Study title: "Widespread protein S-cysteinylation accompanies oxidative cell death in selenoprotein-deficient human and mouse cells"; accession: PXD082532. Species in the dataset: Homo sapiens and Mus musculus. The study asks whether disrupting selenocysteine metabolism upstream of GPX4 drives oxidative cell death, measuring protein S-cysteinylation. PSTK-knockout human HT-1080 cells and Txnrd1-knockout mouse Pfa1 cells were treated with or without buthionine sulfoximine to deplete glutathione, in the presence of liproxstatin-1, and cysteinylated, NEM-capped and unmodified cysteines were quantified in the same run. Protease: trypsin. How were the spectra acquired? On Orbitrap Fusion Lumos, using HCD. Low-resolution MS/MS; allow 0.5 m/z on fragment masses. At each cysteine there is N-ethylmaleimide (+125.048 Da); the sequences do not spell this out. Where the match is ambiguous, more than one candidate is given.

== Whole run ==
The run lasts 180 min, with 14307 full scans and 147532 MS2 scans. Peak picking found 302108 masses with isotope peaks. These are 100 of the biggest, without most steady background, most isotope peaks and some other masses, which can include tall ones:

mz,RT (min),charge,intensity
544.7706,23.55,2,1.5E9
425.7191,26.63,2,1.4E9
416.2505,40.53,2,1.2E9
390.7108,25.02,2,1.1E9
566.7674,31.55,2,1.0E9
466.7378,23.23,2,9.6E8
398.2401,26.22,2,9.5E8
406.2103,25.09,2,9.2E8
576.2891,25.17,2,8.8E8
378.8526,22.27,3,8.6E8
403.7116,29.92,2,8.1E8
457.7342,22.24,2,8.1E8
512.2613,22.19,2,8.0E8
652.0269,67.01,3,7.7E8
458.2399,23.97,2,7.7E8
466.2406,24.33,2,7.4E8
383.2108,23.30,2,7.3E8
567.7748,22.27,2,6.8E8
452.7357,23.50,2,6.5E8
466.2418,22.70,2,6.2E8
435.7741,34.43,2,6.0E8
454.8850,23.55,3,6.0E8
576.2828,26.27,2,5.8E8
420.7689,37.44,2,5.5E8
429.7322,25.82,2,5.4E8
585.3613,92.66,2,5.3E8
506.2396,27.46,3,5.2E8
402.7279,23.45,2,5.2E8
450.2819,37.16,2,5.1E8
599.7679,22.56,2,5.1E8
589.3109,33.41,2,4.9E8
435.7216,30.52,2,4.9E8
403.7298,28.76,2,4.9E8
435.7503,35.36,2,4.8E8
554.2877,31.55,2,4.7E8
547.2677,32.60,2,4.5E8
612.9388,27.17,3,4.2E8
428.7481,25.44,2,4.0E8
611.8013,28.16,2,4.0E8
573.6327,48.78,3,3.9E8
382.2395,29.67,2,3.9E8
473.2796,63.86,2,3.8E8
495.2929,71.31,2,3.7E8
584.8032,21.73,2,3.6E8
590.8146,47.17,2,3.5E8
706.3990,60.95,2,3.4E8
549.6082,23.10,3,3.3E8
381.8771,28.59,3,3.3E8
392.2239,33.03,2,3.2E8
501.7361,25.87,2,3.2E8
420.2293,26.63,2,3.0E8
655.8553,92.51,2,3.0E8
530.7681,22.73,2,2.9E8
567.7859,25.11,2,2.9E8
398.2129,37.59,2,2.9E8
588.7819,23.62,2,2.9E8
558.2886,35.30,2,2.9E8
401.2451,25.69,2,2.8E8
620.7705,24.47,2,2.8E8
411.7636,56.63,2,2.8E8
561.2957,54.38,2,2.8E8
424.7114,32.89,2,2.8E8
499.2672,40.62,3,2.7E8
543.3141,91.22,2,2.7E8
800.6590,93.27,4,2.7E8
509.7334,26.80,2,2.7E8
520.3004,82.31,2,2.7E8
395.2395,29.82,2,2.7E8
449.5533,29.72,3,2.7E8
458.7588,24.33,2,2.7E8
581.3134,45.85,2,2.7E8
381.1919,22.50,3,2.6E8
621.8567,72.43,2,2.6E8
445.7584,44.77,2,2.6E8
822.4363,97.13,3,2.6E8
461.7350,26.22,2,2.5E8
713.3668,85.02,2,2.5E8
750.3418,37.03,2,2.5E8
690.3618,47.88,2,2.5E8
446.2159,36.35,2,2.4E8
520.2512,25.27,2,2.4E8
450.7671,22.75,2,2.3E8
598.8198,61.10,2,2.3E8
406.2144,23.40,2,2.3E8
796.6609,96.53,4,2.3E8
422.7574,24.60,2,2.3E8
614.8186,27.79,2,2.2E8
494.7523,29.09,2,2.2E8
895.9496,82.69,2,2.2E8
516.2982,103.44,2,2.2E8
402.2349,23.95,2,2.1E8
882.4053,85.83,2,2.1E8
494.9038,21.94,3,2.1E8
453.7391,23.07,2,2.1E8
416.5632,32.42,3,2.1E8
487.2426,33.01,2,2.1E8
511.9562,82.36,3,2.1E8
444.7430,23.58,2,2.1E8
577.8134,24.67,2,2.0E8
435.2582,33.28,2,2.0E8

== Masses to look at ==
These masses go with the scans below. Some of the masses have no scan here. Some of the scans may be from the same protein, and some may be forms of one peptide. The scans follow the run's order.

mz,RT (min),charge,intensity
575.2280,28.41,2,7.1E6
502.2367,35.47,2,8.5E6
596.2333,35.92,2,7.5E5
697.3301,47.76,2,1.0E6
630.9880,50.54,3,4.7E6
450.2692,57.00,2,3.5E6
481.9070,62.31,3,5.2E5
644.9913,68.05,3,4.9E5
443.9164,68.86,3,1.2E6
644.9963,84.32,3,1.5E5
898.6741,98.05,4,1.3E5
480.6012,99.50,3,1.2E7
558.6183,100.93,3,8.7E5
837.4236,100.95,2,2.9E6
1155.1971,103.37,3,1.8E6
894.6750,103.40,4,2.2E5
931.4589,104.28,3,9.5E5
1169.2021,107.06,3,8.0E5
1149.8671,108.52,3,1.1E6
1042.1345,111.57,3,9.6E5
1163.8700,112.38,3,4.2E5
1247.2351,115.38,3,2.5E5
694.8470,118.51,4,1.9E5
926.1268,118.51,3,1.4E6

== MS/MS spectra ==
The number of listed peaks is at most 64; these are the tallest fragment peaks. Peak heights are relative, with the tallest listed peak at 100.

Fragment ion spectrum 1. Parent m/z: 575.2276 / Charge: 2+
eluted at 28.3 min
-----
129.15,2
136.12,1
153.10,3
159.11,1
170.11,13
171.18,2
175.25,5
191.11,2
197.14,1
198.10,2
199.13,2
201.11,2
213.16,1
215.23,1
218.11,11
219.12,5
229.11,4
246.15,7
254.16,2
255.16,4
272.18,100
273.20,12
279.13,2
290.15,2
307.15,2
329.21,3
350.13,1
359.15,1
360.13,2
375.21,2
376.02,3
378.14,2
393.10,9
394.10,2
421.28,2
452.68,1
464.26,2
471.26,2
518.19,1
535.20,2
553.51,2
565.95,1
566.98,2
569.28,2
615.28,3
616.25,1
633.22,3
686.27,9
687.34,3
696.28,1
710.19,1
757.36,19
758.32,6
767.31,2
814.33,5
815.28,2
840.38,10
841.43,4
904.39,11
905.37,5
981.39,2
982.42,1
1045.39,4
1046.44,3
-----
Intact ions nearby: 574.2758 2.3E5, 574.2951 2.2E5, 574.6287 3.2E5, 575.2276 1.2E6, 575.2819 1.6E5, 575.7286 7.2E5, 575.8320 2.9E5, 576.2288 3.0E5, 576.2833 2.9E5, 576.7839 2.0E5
Likeliest peptide: NMM[Oxidation]AACDPR [99%]
Fragment assignments: y2 at 272.18 | y6 at 757.36 | y7 at 904.39 | a2 at 218.11 | b3 at 393.10 | y5 at 686.27 | b2 at 246.15 | y6 isotope at 758.32 | y1 at 175.25 | y7 isotope at 905.37 | y2-NH3 at 255.16 | b2-NH3 at 229.11 | b3-NH3 at 376.02 | y4 at 615.28 | y5 isotope at 687.34 | b4 at 464.26 | b3 isotope at 394.10 | y4 isotope at 616.25

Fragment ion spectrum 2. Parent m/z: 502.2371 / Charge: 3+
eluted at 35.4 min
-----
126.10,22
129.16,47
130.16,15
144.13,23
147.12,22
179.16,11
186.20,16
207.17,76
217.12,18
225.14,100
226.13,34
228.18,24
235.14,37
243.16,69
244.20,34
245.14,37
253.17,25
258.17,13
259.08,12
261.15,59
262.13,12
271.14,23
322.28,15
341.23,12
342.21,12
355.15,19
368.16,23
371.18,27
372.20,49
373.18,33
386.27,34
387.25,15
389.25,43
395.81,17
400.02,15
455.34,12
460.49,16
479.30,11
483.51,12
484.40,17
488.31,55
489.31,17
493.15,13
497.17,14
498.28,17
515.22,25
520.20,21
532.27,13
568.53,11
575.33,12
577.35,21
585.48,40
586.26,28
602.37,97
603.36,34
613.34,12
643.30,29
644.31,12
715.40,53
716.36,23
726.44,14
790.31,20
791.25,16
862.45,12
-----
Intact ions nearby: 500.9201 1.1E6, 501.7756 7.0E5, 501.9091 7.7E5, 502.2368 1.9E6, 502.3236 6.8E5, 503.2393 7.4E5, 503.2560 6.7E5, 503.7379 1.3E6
Likeliest peptide: [Acetyl]-EVDEQM[Oxidation]LNVQNK [75%]
Fragment assignments: y5 at 602.37 | a2 or y2-H2O at 243.16 | y2 at 261.15 | y4 at 488.31 | y6 at 715.40 | y1-H2O at 129.16 | y3 at 389.25 | b3 at 386.27 | y5 isotope at 603.36 | b5 at 643.30 | y3-H2O at 371.18 | b4 at 515.22 | b2-H2O at 253.17 | b2 at 271.14 | b3-H2O at 368.16 | y6 isotope at 716.36 | a1 at 144.13 | y1 at 147.12 | b6 at 790.31 | b6++ at 395.81 | y4 isotope at 489.31 | b4-H2O at 497.17 | y7 at 862.45 | b5 isotope at 644.31

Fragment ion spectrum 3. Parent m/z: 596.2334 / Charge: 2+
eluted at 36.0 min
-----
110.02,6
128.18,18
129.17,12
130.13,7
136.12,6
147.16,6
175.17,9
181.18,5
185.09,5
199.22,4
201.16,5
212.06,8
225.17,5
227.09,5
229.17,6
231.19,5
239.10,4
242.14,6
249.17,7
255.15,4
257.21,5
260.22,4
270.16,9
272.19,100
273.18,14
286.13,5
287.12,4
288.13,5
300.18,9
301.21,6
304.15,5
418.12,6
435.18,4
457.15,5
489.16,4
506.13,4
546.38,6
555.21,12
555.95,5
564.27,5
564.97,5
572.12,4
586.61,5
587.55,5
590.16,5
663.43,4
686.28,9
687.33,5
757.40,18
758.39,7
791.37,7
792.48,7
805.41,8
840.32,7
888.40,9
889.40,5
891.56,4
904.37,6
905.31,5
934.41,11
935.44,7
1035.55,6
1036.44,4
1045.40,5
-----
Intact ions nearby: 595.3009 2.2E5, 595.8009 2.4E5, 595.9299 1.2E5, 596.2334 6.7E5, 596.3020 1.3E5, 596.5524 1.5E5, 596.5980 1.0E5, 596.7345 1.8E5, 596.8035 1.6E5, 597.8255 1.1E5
Compared with scan 1, this peptide measures about 42.01 Da heavier. Shared peaks include scan 1's y1, y2, y5 and y6. Moved by the same mass: that scan's b3 to 435.18, b4 to 506.13.
Likeliest peptide: [Acetyl]-NM[Oxidation]MAACDPR [70%]; else [Acetyl]-NMM[Oxidation]AACDPR [15%]
Fragment assignments, assuming the first: y2 at 272.19 | y6 at 757.40 | y7 at 888.40 | y5 at 686.28 | y1 at 175.17 | b6 at 805.41 | y6 isotope at 758.39 | b3-NH3 at 418.12 | y8 at 1035.55 | b2-H2O at 286.13 | b2 at 304.15 | y5 isotope at 687.33 | y7 isotope at 889.40 | y2-NH3 at 255.15 | b3 at 435.18 | b4 at 506.13 | b4-NH3 at 489.16 | y8 isotope at 1036.44

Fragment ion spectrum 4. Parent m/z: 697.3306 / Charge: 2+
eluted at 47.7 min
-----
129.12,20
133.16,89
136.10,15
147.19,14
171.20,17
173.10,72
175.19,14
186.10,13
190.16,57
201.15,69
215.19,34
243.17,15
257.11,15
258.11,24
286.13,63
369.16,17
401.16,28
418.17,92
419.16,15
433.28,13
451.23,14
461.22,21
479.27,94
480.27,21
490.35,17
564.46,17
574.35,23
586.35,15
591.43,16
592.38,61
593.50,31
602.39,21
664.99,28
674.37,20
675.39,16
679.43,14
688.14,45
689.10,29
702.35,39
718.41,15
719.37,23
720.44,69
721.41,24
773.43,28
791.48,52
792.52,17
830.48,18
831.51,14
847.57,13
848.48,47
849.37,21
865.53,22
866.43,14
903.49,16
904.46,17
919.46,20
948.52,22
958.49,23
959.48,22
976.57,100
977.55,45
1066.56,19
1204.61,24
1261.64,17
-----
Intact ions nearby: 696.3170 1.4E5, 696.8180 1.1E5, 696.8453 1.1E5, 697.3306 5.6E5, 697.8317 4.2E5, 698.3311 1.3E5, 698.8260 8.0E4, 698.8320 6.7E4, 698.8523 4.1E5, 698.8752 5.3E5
Likeliest peptide: EIVHIQAGQCGN [50%]; else EIVHLQAGQCGN [50%]
Fragment assignments, assuming the first: b9 at 976.57 | b4 at 479.27 | y3 at 418.17 | y1 at 133.16 | y2-NH3 at 173.10 | b6 at 720.44 | b5 at 592.38 | y2 at 190.16 | b7 at 791.48 | b8 at 848.48 | p-H2O++ at 688.14 | b9 isotope at 977.55 | b6-H2O at 702.35 | a2 at 215.19 | b5 isotope at 593.50 | b7-H2O at 773.43 | y3-NH3 at 401.16 | b10 at 1204.61 | b6 isotope at 721.41 | b9-H2O at 958.49 | b5-H2O at 574.35 | a9 at 948.52 | b4 isotope at 480.27 | b4-H2O at 461.22 | b8 isotope at 849.37 | y6 at 674.37 | b8-H2O at 830.48 | b7 isotope at 792.52 | b11 at 1261.64 | a5 at 564.46 | y3 isotope at 419.16 | b2 at 243.17 | a4 at 451.23

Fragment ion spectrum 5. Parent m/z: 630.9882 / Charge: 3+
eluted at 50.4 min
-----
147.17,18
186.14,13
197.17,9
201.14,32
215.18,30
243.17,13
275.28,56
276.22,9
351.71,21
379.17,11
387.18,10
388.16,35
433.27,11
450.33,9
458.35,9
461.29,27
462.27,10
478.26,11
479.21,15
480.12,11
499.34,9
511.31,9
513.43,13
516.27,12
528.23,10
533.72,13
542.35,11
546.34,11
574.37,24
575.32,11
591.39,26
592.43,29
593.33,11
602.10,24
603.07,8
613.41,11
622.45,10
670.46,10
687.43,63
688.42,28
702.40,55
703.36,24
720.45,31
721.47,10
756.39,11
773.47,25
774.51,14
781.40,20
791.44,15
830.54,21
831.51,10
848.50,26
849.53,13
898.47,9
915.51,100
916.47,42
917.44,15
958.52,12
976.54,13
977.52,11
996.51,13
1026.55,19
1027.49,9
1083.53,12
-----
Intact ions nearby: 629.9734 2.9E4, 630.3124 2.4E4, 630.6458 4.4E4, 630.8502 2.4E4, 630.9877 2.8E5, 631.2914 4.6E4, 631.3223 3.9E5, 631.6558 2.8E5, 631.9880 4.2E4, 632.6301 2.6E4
Likeliest peptide: EIVHIQAGQCGNQIGAK [50%]; else EIVHLQAGQCGNQIGAK [50%]
Fragment assignments, assuming the first: y8 at 915.51 | y7 at 687.43 | y3 at 275.28 | b6-H2O at 702.40 | y8 isotope at 916.47 | y4 at 388.16 | y2-NH3 at 201.14 | b6 at 720.45 | a2 at 215.18 | b5 at 592.43 | b4-H2O at 461.29 | b8 at 848.50 | b7-H2O at 773.47 | b6-H2O isotope at 703.36 | b5-H2O at 574.37 | b8-H2O at 830.54 | y9-NH3 at 1026.55 | y1 at 147.17 | b4 at 479.21 | b7 at 791.44 | b7-H2O isotope at 774.51 | b8 isotope at 849.53 | b9 at 976.54 | b2 at 243.17 | b9-H2O at 958.52 | y5 at 516.27 | y10-NH3 at 1083.53 | y6-NH3 at 613.41 | b5 isotope at 593.33 | b5-H2O isotope at 575.32 | b8-H2O isotope at 831.51 | b6 isotope at 721.47 | b11-H2O++ at 622.45 | b4-H2O isotope at 462.27 | y8-NH3 at 898.47 | y8++ at 458.35 | y9-NH3 isotope at 1027.49 | y5-NH3 at 499.34

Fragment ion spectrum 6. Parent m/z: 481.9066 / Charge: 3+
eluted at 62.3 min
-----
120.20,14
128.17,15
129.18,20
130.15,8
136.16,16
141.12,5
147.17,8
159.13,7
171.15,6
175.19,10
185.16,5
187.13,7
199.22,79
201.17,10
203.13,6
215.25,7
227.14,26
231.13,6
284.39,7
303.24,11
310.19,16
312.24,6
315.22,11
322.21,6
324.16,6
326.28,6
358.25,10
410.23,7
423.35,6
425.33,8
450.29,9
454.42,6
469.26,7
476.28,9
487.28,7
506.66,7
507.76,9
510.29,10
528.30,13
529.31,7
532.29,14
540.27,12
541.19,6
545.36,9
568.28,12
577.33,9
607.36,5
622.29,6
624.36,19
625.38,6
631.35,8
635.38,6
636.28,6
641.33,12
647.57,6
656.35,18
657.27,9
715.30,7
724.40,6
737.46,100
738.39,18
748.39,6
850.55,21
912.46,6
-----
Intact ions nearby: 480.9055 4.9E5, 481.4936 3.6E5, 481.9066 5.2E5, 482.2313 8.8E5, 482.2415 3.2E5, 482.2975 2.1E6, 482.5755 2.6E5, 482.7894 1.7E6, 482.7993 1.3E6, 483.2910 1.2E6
Likeliest peptide: [Acetyl]-RISEQFTAM[Oxidation]FR [85%]
Fragment assignments: b1 at 199.22 | b5 at 656.35 | Imm-F at 120.20 | b4 at 528.30 | y4 at 540.27 | y5 at 641.33 | y1 at 175.19 | b4-H2O at 510.29 | p-H2O+++ at 476.28 | b5 isotope at 657.27 | y3 at 469.26 | y2 at 322.21 | b10++ at 635.38 | b2 at 312.24 | a1 at 171.15

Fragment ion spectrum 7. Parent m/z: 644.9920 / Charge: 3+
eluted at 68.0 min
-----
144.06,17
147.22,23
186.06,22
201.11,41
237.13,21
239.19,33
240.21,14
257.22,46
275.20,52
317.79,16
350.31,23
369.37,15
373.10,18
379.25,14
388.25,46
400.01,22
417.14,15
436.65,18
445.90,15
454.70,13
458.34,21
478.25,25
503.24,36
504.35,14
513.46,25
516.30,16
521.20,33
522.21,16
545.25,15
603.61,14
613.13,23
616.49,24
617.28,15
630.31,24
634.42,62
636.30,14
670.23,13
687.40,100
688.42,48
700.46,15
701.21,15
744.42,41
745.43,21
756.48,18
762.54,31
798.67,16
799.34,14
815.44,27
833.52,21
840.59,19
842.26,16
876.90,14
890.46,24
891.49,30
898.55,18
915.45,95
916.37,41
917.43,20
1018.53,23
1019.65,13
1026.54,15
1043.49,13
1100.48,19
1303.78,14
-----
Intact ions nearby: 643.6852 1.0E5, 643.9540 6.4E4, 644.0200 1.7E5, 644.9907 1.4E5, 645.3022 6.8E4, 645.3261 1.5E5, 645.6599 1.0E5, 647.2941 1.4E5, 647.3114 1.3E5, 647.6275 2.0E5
Likeliest peptide: [Acetyl]-EIVHIQAGQCGNQIGAK [25%]; else [Acetyl]-EIVHLQAGQCGNQIGAK [25%]
Fragment assignments, assuming the first: y7 at 687.40 | y8 at 915.45 | b5 at 634.42 | y3 at 275.20 | y7 isotope at 688.42 | y3-H2O or a2 at 257.22 | y4 at 388.25 | y2-NH3 at 201.11 | b6-H2O at 744.42 | y8 isotope at 916.37 | b4-H2O at 503.24 | b4 at 521.20 | b6 at 762.54 | b7-H2O at 815.44 | b8 at 890.46 | y6 at 630.31 | b9 at 1018.53 | y1 at 147.22 | y8++ at 458.34 | b7 at 833.52 | y10 at 1100.48 | a1 at 144.06 | y5 at 516.30 | b5++ at 317.79 | b12-H2O++ at 700.46 | b8++ at 445.90 | b4-H2O isotope at 504.35 | y9 at 1043.49 | b9 isotope at 1019.65

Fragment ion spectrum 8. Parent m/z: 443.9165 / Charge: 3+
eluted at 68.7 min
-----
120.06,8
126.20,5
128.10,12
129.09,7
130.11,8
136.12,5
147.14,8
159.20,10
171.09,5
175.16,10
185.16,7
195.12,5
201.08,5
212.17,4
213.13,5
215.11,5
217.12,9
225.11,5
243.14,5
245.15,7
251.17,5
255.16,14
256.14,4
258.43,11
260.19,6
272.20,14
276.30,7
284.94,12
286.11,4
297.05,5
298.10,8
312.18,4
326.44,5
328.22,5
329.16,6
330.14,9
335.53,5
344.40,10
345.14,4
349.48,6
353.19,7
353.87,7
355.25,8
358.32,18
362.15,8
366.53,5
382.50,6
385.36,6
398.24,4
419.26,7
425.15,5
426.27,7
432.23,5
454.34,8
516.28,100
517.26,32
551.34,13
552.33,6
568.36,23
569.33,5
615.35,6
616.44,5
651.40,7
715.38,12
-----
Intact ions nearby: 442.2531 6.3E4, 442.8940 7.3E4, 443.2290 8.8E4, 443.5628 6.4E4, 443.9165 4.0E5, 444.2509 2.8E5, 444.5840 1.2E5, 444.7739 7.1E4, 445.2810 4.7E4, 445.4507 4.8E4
Likeliest peptide: [Acetyl]-KLAVNM[Oxidation]VPFPR [55%]
Fragment assignments: y4 at 516.28 | y4 isotope at 517.26 | b5 at 568.36 | b6++ at 358.32 | y2-NH3 at 255.16 | y2 at 272.20 | b5-NH3 at 551.34 | b6 at 715.38 | b5++ at 284.94 | y1 at 175.16 | b4 at 454.34 | b3 at 355.25 | Imm-F at 120.06 | y3 at 419.26 | y5 at 615.35 | b5-NH3 isotope at 552.33 | b1 at 171.09

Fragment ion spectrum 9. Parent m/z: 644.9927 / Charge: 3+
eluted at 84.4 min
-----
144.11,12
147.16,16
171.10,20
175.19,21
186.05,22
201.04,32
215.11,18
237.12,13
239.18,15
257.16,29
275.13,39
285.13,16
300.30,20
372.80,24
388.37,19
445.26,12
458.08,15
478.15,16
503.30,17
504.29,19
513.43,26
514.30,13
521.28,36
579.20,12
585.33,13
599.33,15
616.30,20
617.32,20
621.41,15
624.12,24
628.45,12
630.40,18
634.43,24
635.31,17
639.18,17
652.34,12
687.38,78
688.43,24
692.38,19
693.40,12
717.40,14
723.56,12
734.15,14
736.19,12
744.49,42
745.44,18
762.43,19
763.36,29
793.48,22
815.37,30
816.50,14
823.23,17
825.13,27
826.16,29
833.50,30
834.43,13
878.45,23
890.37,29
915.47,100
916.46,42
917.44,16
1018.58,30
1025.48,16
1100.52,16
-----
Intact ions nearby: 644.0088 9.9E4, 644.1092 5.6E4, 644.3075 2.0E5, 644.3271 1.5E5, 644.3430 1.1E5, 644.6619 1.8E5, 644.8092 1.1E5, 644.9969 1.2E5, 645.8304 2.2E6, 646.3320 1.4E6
Likeliest peptide: [Acetyl]-EIVHIQAGQCGNQIGAK [40%]; else [Acetyl]-EIVHLQAGQCGNQIGAK [40%]
Fragment assignments, assuming the first: y8 at 915.47 | y7 at 687.38 | y8 isotope at 916.46 | b6-H2O at 744.49 | y3 at 275.13 | b4 at 521.28 | b9 at 1018.58 | b7-H2O at 815.37 | b7 at 833.50 | a2 or y3-H2O at 257.16 | y15++ at 825.13 | y7 isotope at 688.43 | b5 at 634.43 | b10++ at 624.12 | y4 at 388.37 | b6 at 762.43 | y6 at 630.40 | b4-H2O at 503.30 | p-H2O+++ at 639.18 | y10 at 1100.52 | y1 at 147.16 | b2 at 285.13 | b7-H2O isotope at 816.50 | b7 isotope at 834.43 | a1 at 144.11 | b11++ at 652.34

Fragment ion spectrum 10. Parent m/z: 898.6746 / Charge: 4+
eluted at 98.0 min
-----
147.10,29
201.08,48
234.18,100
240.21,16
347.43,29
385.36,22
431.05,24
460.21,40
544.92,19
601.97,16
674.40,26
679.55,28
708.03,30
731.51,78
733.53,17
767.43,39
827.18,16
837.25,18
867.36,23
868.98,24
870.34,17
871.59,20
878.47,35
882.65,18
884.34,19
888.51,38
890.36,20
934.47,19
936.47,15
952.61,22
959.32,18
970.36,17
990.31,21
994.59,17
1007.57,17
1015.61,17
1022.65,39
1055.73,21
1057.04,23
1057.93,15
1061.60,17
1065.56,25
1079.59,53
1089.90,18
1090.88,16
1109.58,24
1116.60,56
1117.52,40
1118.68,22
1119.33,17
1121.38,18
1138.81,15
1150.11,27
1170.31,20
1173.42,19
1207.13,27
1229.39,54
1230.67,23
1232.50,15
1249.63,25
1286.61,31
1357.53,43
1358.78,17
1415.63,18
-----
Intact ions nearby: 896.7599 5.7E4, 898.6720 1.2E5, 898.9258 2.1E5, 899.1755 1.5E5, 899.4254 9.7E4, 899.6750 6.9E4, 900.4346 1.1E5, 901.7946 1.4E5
Likeliest peptide: KEAESCDCLQGFQLTHSLGGGTGSGM[Oxidation]GTLLISK [70%]; else KEAESCDCLQGFQLTHSLGGGTGSGM[Oxidation]GTLLLSK [30%]
Fragment assignments, assuming the first: y2 at 234.18 | y7 at 731.51 | b8 at 1116.60 | b9 at 1229.39 | y11 at 1079.59 | b10 or b25++ at 1357.53 | b8 isotope at 1117.52 | y4 at 460.21 | y10 at 1022.65 | b7 at 888.51 | y8 at 878.47 | b11++ at 708.03 | y1 at 147.10 | y3 at 347.43 | b10++ at 679.55 | y6 at 674.40 | b18++ at 1121.38 | y22++ at 1089.90 | y11-H2O at 1061.60 | b7-H2O at 870.34 | b2-H2O at 240.21

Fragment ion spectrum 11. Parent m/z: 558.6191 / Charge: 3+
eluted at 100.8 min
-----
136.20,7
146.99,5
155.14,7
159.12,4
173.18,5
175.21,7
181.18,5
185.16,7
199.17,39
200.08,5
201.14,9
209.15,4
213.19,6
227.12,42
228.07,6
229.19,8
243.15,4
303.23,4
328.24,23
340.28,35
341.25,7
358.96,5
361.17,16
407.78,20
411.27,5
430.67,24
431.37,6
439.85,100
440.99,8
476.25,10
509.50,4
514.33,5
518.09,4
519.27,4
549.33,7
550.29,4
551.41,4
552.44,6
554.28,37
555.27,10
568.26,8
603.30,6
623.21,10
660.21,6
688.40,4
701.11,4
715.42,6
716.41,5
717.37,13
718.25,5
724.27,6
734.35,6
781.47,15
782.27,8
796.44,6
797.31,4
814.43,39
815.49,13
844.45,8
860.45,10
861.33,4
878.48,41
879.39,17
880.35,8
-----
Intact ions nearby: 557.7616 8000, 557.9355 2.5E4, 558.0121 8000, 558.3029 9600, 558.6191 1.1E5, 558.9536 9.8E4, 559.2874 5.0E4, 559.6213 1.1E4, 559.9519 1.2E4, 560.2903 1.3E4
Likeliest peptide: [Acetyl]-AILVDLEPGTM[Oxidation]DSVR [90%]
Fragment assignments: y8++ at 439.85 | b2 at 227.12 | y8 at 878.48 | a2 at 199.17 | b5 at 554.28 | b3 at 340.28 | y8-H2O++ at 430.67 | y8 isotope at 879.39 | y3 at 361.17 | b5 isotope at 555.27 | y4 at 476.25 | y8-H2O at 860.45 | y5 at 623.21 | y1 at 175.21 | b7 at 796.44 | y8-H2O isotope at 861.33 | b2-H2O at 209.15

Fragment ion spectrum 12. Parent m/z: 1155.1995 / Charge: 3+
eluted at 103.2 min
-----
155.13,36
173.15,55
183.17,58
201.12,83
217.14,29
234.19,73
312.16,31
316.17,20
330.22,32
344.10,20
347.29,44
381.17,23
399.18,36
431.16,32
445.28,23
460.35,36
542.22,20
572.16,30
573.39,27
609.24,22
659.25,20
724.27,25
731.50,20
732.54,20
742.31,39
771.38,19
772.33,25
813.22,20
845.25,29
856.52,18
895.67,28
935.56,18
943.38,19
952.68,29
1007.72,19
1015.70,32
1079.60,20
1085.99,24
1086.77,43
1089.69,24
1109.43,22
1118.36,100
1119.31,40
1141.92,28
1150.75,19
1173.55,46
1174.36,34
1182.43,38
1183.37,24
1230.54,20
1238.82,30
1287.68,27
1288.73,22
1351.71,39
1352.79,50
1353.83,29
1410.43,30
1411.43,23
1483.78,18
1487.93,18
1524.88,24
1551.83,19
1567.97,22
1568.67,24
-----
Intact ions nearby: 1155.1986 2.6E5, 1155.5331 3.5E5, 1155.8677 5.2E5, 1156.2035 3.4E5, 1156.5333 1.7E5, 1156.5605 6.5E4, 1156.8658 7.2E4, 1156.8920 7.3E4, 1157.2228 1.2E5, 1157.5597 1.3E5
Likeliest peptide: EAESCDCLQGFQLTHSLGGGTGSGM[Oxidation]GTLLISK [70%]; else EAESCDCLQGFQLTHSLGGGTGSGM[Oxidation]GTLLLSK [30%]
Fragment assignments, assuming the first: y23++ at 1118.36 | b2 at 201.12 | y2 at 234.19 | b2-H2O at 183.17 | a2 at 173.15 | y26++ at 1352.79 | y3 at 347.29 | y15 at 1351.71 | b6-H2O at 742.31 | y24++ at 1182.43 | b4-H2O at 399.18 | y4 at 460.35 | b3 at 330.22 | b3-H2O at 312.16 | y27++ at 1410.43 | y25++ at 1238.82 | y2-NH3 at 217.14 | y18++ at 845.25 | y19++ at 895.67 | y5 at 573.39 | y22++ at 1089.69 | y29++ at 1567.97 | y7 at 731.50 | y11 at 1079.60 | y17 at 1551.83 | y9 at 935.56

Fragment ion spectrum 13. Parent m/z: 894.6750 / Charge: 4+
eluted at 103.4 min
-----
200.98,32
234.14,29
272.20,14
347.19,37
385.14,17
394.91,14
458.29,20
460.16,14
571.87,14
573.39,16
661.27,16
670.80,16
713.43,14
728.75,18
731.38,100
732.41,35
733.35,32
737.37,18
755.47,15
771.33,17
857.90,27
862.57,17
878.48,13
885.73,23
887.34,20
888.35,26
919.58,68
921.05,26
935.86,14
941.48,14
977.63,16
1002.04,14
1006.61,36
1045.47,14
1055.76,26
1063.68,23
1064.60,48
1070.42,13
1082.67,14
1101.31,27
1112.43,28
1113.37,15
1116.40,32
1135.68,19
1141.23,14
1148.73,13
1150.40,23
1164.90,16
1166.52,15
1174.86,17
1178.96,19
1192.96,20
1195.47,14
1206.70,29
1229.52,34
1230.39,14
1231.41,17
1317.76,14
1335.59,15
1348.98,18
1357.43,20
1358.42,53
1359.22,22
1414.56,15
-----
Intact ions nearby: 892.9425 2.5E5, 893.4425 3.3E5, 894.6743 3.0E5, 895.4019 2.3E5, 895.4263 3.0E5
Likeliest peptide: KEAESCDCLQGFQLTHSLGGGTGSGMGTLLISK [70%]; else KEAESCDCLQGFQLTHSLGGGTGSGMGTLLLSK [30%]
Fragment assignments, assuming the first: y7 at 731.38 | y9 at 919.58 | b17++ at 1064.60 | y3 at 347.19 | y10 at 1006.61 | y7 isotope at 732.41 | b9 at 1229.52 | b8 at 1116.40 | y2 at 234.14 | b21++ at 1206.70 | b7 at 888.35 | y11 at 1063.68 | b10 or b25++ at 1357.43 | y19++ at 887.34 | b4 at 458.29 | y8 at 862.57 | y5 at 573.39 | y15 or y26-H2O++ at 1335.59 | b11 at 1414.56 | b28+++ at 1002.04 | b9 isotope at 1230.39 | y7-H2O at 713.43 | y19-H2O++ at 878.48

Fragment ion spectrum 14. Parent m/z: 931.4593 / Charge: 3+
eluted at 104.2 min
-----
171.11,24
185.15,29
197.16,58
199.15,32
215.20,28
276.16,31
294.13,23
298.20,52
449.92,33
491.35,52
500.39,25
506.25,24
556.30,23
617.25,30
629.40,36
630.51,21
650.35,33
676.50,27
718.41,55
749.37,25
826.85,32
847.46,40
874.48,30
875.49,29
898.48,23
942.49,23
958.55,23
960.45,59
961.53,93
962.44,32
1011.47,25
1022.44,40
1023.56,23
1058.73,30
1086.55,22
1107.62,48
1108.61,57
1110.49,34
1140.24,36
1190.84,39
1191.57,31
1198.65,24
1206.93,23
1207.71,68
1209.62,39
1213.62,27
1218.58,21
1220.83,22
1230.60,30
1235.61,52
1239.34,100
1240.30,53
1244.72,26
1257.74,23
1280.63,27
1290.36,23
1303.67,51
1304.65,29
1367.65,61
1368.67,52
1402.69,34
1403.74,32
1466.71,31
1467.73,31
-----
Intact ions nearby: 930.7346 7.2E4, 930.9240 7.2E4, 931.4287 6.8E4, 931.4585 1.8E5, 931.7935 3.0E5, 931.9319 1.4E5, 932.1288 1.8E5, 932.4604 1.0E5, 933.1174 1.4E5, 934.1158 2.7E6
Likeliest peptide: LTTPTYGDLNHLVSATM[Oxidation]SGVTTCLR [99%]
Fragment assignments: y22++ at 1239.34 | y8 at 961.53 | y12 at 1367.65 | b18++ at 960.45 | b2-H2O at 197.16 | y9 at 1108.61 | y5 at 718.41 | b3-H2O at 298.20 | y12 isotope at 1368.67 | y10 at 1209.62 | y21++ at 1190.84 | y20++ at 1140.24 | y13 at 1466.71 | y13 isotope at 1467.73 | y19++ at 1058.73 | y7 at 874.48 | y4 at 617.25 | b2 at 215.20 | b11 at 1213.62 | y11 at 1280.63

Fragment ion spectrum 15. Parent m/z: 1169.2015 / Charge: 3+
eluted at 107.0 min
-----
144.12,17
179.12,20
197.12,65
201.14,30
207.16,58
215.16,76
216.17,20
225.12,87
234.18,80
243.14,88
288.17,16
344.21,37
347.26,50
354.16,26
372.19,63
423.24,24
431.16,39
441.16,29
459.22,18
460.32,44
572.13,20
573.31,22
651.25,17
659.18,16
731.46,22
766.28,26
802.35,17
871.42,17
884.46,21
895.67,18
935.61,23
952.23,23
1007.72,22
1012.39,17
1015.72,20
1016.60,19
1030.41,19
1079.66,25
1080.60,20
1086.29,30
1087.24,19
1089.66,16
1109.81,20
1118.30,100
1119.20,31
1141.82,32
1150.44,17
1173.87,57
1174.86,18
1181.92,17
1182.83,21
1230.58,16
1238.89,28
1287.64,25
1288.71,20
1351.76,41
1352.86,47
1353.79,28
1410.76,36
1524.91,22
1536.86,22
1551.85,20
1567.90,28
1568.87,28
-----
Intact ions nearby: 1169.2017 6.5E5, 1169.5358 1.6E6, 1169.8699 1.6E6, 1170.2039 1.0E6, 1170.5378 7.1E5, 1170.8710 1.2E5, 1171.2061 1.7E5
Likeliest peptide: [Acetyl]-EAESCDCLQGFQLTHSLGGGTGSGM[Oxidation]GTLLISK [40%]; else [Acetyl]-EAESCDCLQGFQLTHSLGGGTGSGM[Oxidation]GTLLLSK [40%]
Fragment assignments, assuming the first: y23++ at 1118.30 | b2 at 243.14 | b2-H2O at 225.12 | y2 at 234.18 | a2 at 215.16 | b3 at 372.19 | y3 at 347.26 | y26++ at 1352.86 | y4 at 460.32 | y15 at 1351.76 | a4 at 431.16 | a3 at 344.21 | b4-H2O at 441.16 | y29++ at 1567.90 | y25++ at 1238.89 | b3-H2O at 354.16 | y11 at 1079.66 | y9 at 935.61 | y20++ at 952.23 | y7 at 731.46 | y5 at 573.31 | y11 isotope at 1080.60 | y17 at 1551.85 | b7 at 1030.41 | b4 at 459.22 | y19++ at 895.67 | b7-H2O or b16-H2O++ at 1012.39 | b6 at 802.35 | a1 at 144.12 | y22++ at 1089.66

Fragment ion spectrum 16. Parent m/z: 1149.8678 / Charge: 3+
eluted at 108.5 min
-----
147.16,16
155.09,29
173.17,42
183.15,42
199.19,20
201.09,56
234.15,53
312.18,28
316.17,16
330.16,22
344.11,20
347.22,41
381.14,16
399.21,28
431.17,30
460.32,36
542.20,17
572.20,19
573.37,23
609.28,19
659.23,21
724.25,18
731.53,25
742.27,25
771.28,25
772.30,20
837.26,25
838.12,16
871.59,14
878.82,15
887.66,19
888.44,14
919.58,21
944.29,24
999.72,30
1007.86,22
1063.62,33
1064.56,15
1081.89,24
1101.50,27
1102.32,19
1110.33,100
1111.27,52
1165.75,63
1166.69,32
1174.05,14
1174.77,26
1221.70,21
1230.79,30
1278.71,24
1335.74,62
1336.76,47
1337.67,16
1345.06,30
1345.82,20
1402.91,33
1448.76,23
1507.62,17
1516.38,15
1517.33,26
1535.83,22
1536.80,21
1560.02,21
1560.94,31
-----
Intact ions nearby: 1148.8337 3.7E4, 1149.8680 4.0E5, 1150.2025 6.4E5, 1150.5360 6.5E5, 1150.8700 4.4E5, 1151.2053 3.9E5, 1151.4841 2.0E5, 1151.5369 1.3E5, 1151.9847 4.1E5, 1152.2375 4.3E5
Likeliest peptide: EAESCDCLQGFQLTHSLGGGTGSGMGTLLISK [70%]; else EAESCDCLQGFQLTHSLGGGTGSGMGTLLLSK [30%]
Fragment assignments, assuming the first: y23++ at 1110.33 | y15 at 1335.74 | b2 at 201.09 | y2 at 234.15 | y15 isotope at 1336.76 | b2-H2O at 183.15 | a2 at 173.17 | y3 at 347.22 | y4 at 460.32 | y11 at 1063.62 | y25++ at 1230.79 | y26++ at 1345.06 | b4-H2O at 399.21 | b3-H2O at 312.18 | y7 at 731.53 | b6-H2O at 742.27 | y18++ at 837.26 | y20++ at 944.29 | y22++ at 1081.89 | y14 at 1278.71 | y16 at 1448.76 | y5 at 573.37 | y17 at 1535.83 | b3 at 330.16 | y21++ at 1007.86 | y13 at 1221.70 | y29++ at 1560.02 | y9 at 919.58 | y17 isotope at 1536.80 | y19++ at 887.66 | y1 at 147.16 | y11 isotope at 1064.56 | y28++ at 1516.38 | y24++ at 1174.05

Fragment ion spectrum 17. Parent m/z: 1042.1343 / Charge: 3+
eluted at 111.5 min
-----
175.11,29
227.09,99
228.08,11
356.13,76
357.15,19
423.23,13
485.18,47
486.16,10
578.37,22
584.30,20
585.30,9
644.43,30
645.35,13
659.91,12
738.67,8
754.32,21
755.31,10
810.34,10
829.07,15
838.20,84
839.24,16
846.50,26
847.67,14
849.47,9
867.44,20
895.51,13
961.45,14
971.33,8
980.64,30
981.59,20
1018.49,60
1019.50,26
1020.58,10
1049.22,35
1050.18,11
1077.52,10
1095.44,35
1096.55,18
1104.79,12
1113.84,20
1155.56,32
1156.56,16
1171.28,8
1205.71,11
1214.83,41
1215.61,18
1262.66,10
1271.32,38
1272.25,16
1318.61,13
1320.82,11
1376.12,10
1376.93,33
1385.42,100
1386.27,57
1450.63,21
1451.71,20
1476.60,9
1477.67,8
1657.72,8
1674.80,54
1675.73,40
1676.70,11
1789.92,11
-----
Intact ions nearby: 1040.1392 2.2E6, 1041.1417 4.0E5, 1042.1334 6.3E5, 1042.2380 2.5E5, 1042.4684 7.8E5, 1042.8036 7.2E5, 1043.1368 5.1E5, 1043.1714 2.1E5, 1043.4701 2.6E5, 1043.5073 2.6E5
Likeliest peptide: not identified

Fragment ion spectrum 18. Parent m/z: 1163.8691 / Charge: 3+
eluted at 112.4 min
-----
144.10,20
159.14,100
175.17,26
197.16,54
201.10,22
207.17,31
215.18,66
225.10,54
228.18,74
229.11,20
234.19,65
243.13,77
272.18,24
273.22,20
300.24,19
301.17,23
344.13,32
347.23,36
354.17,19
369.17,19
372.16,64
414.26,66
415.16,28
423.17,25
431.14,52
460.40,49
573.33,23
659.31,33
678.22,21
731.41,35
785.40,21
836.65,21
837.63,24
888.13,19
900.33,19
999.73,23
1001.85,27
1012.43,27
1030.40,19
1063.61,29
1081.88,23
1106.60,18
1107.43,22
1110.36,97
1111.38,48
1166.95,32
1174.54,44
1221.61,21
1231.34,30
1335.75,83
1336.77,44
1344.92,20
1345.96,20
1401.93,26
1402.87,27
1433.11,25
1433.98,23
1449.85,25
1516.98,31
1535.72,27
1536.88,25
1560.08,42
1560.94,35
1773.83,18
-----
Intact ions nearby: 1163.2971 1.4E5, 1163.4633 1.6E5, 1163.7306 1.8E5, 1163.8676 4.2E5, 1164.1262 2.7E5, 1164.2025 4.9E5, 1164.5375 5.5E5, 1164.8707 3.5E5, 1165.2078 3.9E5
Likeliest peptide: [Acetyl]-EAESCDCLQGFQLTHSLGGGTGSGMGTLLISK [35%]; else [Acetyl]-EAESCDCLQGFQLTHSLGGGTGSGMGTLLLSK [35%]
Fragment assignments, assuming the first: y23++ at 1110.36 | y15 at 1335.75 | b2 at 243.13 | a2 at 215.18 | y2 at 234.19 | b3 at 372.16 | b2-H2O at 225.10 | y4 at 460.40 | y15 isotope at 1336.77 | y24++ at 1174.54 | y29++ at 1560.08 | y3 at 347.23 | y7 at 731.41 | a3 at 344.13 | y11 at 1063.61 | y17 at 1535.72 | b16-H2O++ or b7-H2O at 1012.43 | y17 isotope at 1536.88 | y22++ at 1081.88 | y5 at 573.33 | y13 at 1221.61 | y26++ at 1344.92 | a1 at 144.10 | b3-H2O at 354.17 | b7 at 1030.40 | b18++ at 1106.60 | y19 at 1773.83

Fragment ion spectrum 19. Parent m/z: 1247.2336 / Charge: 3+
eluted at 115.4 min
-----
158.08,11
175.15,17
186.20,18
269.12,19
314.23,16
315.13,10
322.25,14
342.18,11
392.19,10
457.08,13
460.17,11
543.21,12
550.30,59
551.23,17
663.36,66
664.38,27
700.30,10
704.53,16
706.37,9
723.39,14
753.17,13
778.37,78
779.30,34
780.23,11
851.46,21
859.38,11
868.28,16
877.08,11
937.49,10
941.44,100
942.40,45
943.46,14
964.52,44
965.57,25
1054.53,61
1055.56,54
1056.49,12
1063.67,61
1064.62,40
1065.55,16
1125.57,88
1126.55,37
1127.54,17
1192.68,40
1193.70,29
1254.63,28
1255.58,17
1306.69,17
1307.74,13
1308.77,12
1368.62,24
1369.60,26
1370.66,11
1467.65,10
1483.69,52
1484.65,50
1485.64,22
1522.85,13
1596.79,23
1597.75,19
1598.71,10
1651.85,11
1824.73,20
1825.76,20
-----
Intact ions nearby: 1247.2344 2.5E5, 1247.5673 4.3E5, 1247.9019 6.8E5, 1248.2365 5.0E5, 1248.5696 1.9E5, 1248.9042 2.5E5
Likeliest peptide: NATLSVHQLVENTDETYCIDNEALYDICFR [99%]
Fragment assignments: y6 at 941.44 | y8 at 1125.57 | y5 at 778.37 | y4 at 663.36 | y7 at 1054.53 | b10 at 1063.67 | y3 at 550.30 | y11 at 1483.69 | y11 isotope at 1484.65 | y6 isotope at 942.40 | b9 at 964.52 | b10 isotope at 1064.62 | b11 at 1192.68 | y8 isotope at 1126.55 | y5 isotope at 779.30 | b11 isotope at 1193.70 | y9 at 1254.63 | y4 isotope at 664.38 | b9 isotope at 965.57 | y10 at 1368.62 | y12 at 1596.79 | b8 at 851.46 | y13 at 1824.73 | y13 isotope at 1825.76 | y12 isotope at 1597.75 | b3-H2O at 269.12 | b2 at 186.20 | b12 at 1306.69 | y9 isotope at 1255.58 | y3 isotope at 551.23 | y1 at 175.15 | b13++ at 704.53 | y2 at 322.25 | b7 at 723.39 | b12 isotope at 1307.74 | b14 at 1522.85 | b15 at 1651.85 | b16++ at 877.08 | a2 or y1-NH3 at 158.08 | b7-NH3 at 706.37

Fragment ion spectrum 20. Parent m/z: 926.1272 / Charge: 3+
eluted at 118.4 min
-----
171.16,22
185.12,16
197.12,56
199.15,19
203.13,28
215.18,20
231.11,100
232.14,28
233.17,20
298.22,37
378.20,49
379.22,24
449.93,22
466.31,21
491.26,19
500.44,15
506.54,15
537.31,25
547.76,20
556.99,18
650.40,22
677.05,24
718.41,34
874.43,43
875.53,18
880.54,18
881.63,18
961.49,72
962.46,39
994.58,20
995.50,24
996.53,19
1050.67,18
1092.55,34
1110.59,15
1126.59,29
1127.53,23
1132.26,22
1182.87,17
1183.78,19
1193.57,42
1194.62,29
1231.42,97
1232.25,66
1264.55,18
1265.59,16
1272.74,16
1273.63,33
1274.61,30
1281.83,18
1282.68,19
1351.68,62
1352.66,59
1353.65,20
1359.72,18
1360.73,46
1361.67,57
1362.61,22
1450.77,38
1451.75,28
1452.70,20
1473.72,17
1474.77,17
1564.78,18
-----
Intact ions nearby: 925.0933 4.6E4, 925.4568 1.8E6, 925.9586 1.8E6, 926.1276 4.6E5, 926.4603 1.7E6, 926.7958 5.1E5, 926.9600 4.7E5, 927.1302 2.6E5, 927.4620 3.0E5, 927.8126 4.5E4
Relative to scan 14, the neutral mass is about 16.00 Da lighter. Shared peaks include scan 14's b2, y5, y7 and y8. Shifted by that mass: that scan's y9 to 1092.55, y10 to 1193.57, y11 to 1264.55, y12 to 1351.68, y13 to 1450.77.
Likeliest peptide: LTTPTYGDLNHLVSATMSGVTTCLR [99%]
Fragment assignments: y22++ at 1231.42 | y8 at 961.49 | y12 at 1351.68 | y12 isotope at 1352.66 | b2-H2O at 197.12 | y7 at 874.43 | y10 at 1193.57 | y13 at 1450.77 | b3-H2O at 298.22 | y5 at 718.41 | y9 at 1092.55 | y10 isotope at 1194.62 | y13 isotope at 1451.75 | y20++ at 1132.26 | b2 at 215.18 | y23++ at 1281.83 | y11 at 1264.55 | y7 isotope at 875.53 | y19++ at 1050.67 | y21++ at 1182.87 | y23-H2O++ at 1272.74 | y11 isotope at 1265.59

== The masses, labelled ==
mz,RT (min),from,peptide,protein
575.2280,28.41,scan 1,NMM[Oxidation]AACDPR,TUBB (or a close relative)
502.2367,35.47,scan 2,[Acetyl]-EVDEQM[Oxidation]LNVQNK (uncertain),"TUBB (or a close relative), if the peptide is right"
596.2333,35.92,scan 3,[Acetyl]-NM[Oxidation]MAACDPR (site uncertain),TUBB (or a close relative)
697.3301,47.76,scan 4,EIVHIQAGQCGN (I or L uncertain),TUBB (or a close relative)
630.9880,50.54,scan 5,EIVHIQAGQCGNQIGAK (I or L uncertain),TUBB (or a close relative)
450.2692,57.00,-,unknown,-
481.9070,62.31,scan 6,[Acetyl]-RISEQFTAM[Oxidation]FR,TUBB (or a close relative)
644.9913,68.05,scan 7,[Acetyl]-EIVHIQAGQCGNQIGAK (only a guess),"TUBB (or a close relative), if the peptide is right"
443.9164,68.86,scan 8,[Acetyl]-KLAVNM[Oxidation]VPFPR (uncertain),"TUBB (or a close relative), if the peptide is right"
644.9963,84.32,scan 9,[Acetyl]-EIVHIQAGQCGNQIGAK (I or L uncertain),TUBB (or a close relative)
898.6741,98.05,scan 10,KEAESCDCLQGFQLTHSLGGGTGSGM[Oxidation]GTLLISK (I or L uncertain),TUBB (or a close relative)
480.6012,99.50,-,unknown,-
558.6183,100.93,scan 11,[Acetyl]-AILVDLEPGTM[Oxidation]DSVR,TUBB (or a close relative)
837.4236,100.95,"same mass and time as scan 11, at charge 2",[Acetyl]-AILVDLEPGTM[Oxidation]DSVR,TUBB (or a close relative)
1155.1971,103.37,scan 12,EAESCDCLQGFQLTHSLGGGTGSGM[Oxidation]GTLLISK (I or L uncertain),TUBB (or a close relative)
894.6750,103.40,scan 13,KEAESCDCLQGFQLTHSLGGGTGSGMGTLLISK (I or L uncertain),TUBB (or a close relative)
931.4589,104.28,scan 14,LTTPTYGDLNHLVSATM[Oxidation]SGVTTCLR,TUBB (or a close relative)
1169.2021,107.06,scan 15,[Acetyl]-EAESCDCLQGFQLTHSLGGGTGSGM[Oxidation]GTLLISK (I or L uncertain),TUBB (or a close relative)
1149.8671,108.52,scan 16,EAESCDCLQGFQLTHSLGGGTGSGMGTLLISK (I or L uncertain),TUBB (or a close relative)
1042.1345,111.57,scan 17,unknown,-
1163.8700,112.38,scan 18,[Acetyl]-EAESCDCLQGFQLTHSLGGGTGSGMGTLLISK (only a guess),"TUBB (or a close relative), if the peptide is right"
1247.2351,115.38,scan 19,NATLSVHQLVENTDETYCIDNEALYDICFR,TUBB (or a close relative)
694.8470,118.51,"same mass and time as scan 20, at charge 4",LTTPTYGDLNHLVSATMSGVTTCLR,TUBB (or a close relative)
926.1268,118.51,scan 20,LTTPTYGDLNHLVSATMSGVTTCLR,TUBB (or a close relative)

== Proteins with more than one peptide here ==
- Scans 1, 3, 4, 5, 6, 9, 10, 11, 12, 13, 14, 15, 16, 19 and 20: 9 peptides of Tubulin beta chain (TUBB, P07437, Homo sapiens). These scans cover residues 3-19, 63-77, 122-154, 184-213, 217-241, 298-306 and 380-390 of its 444 residues. Each could also come from a close relative. Scans 2, 7, 8 and 18 may belong here too.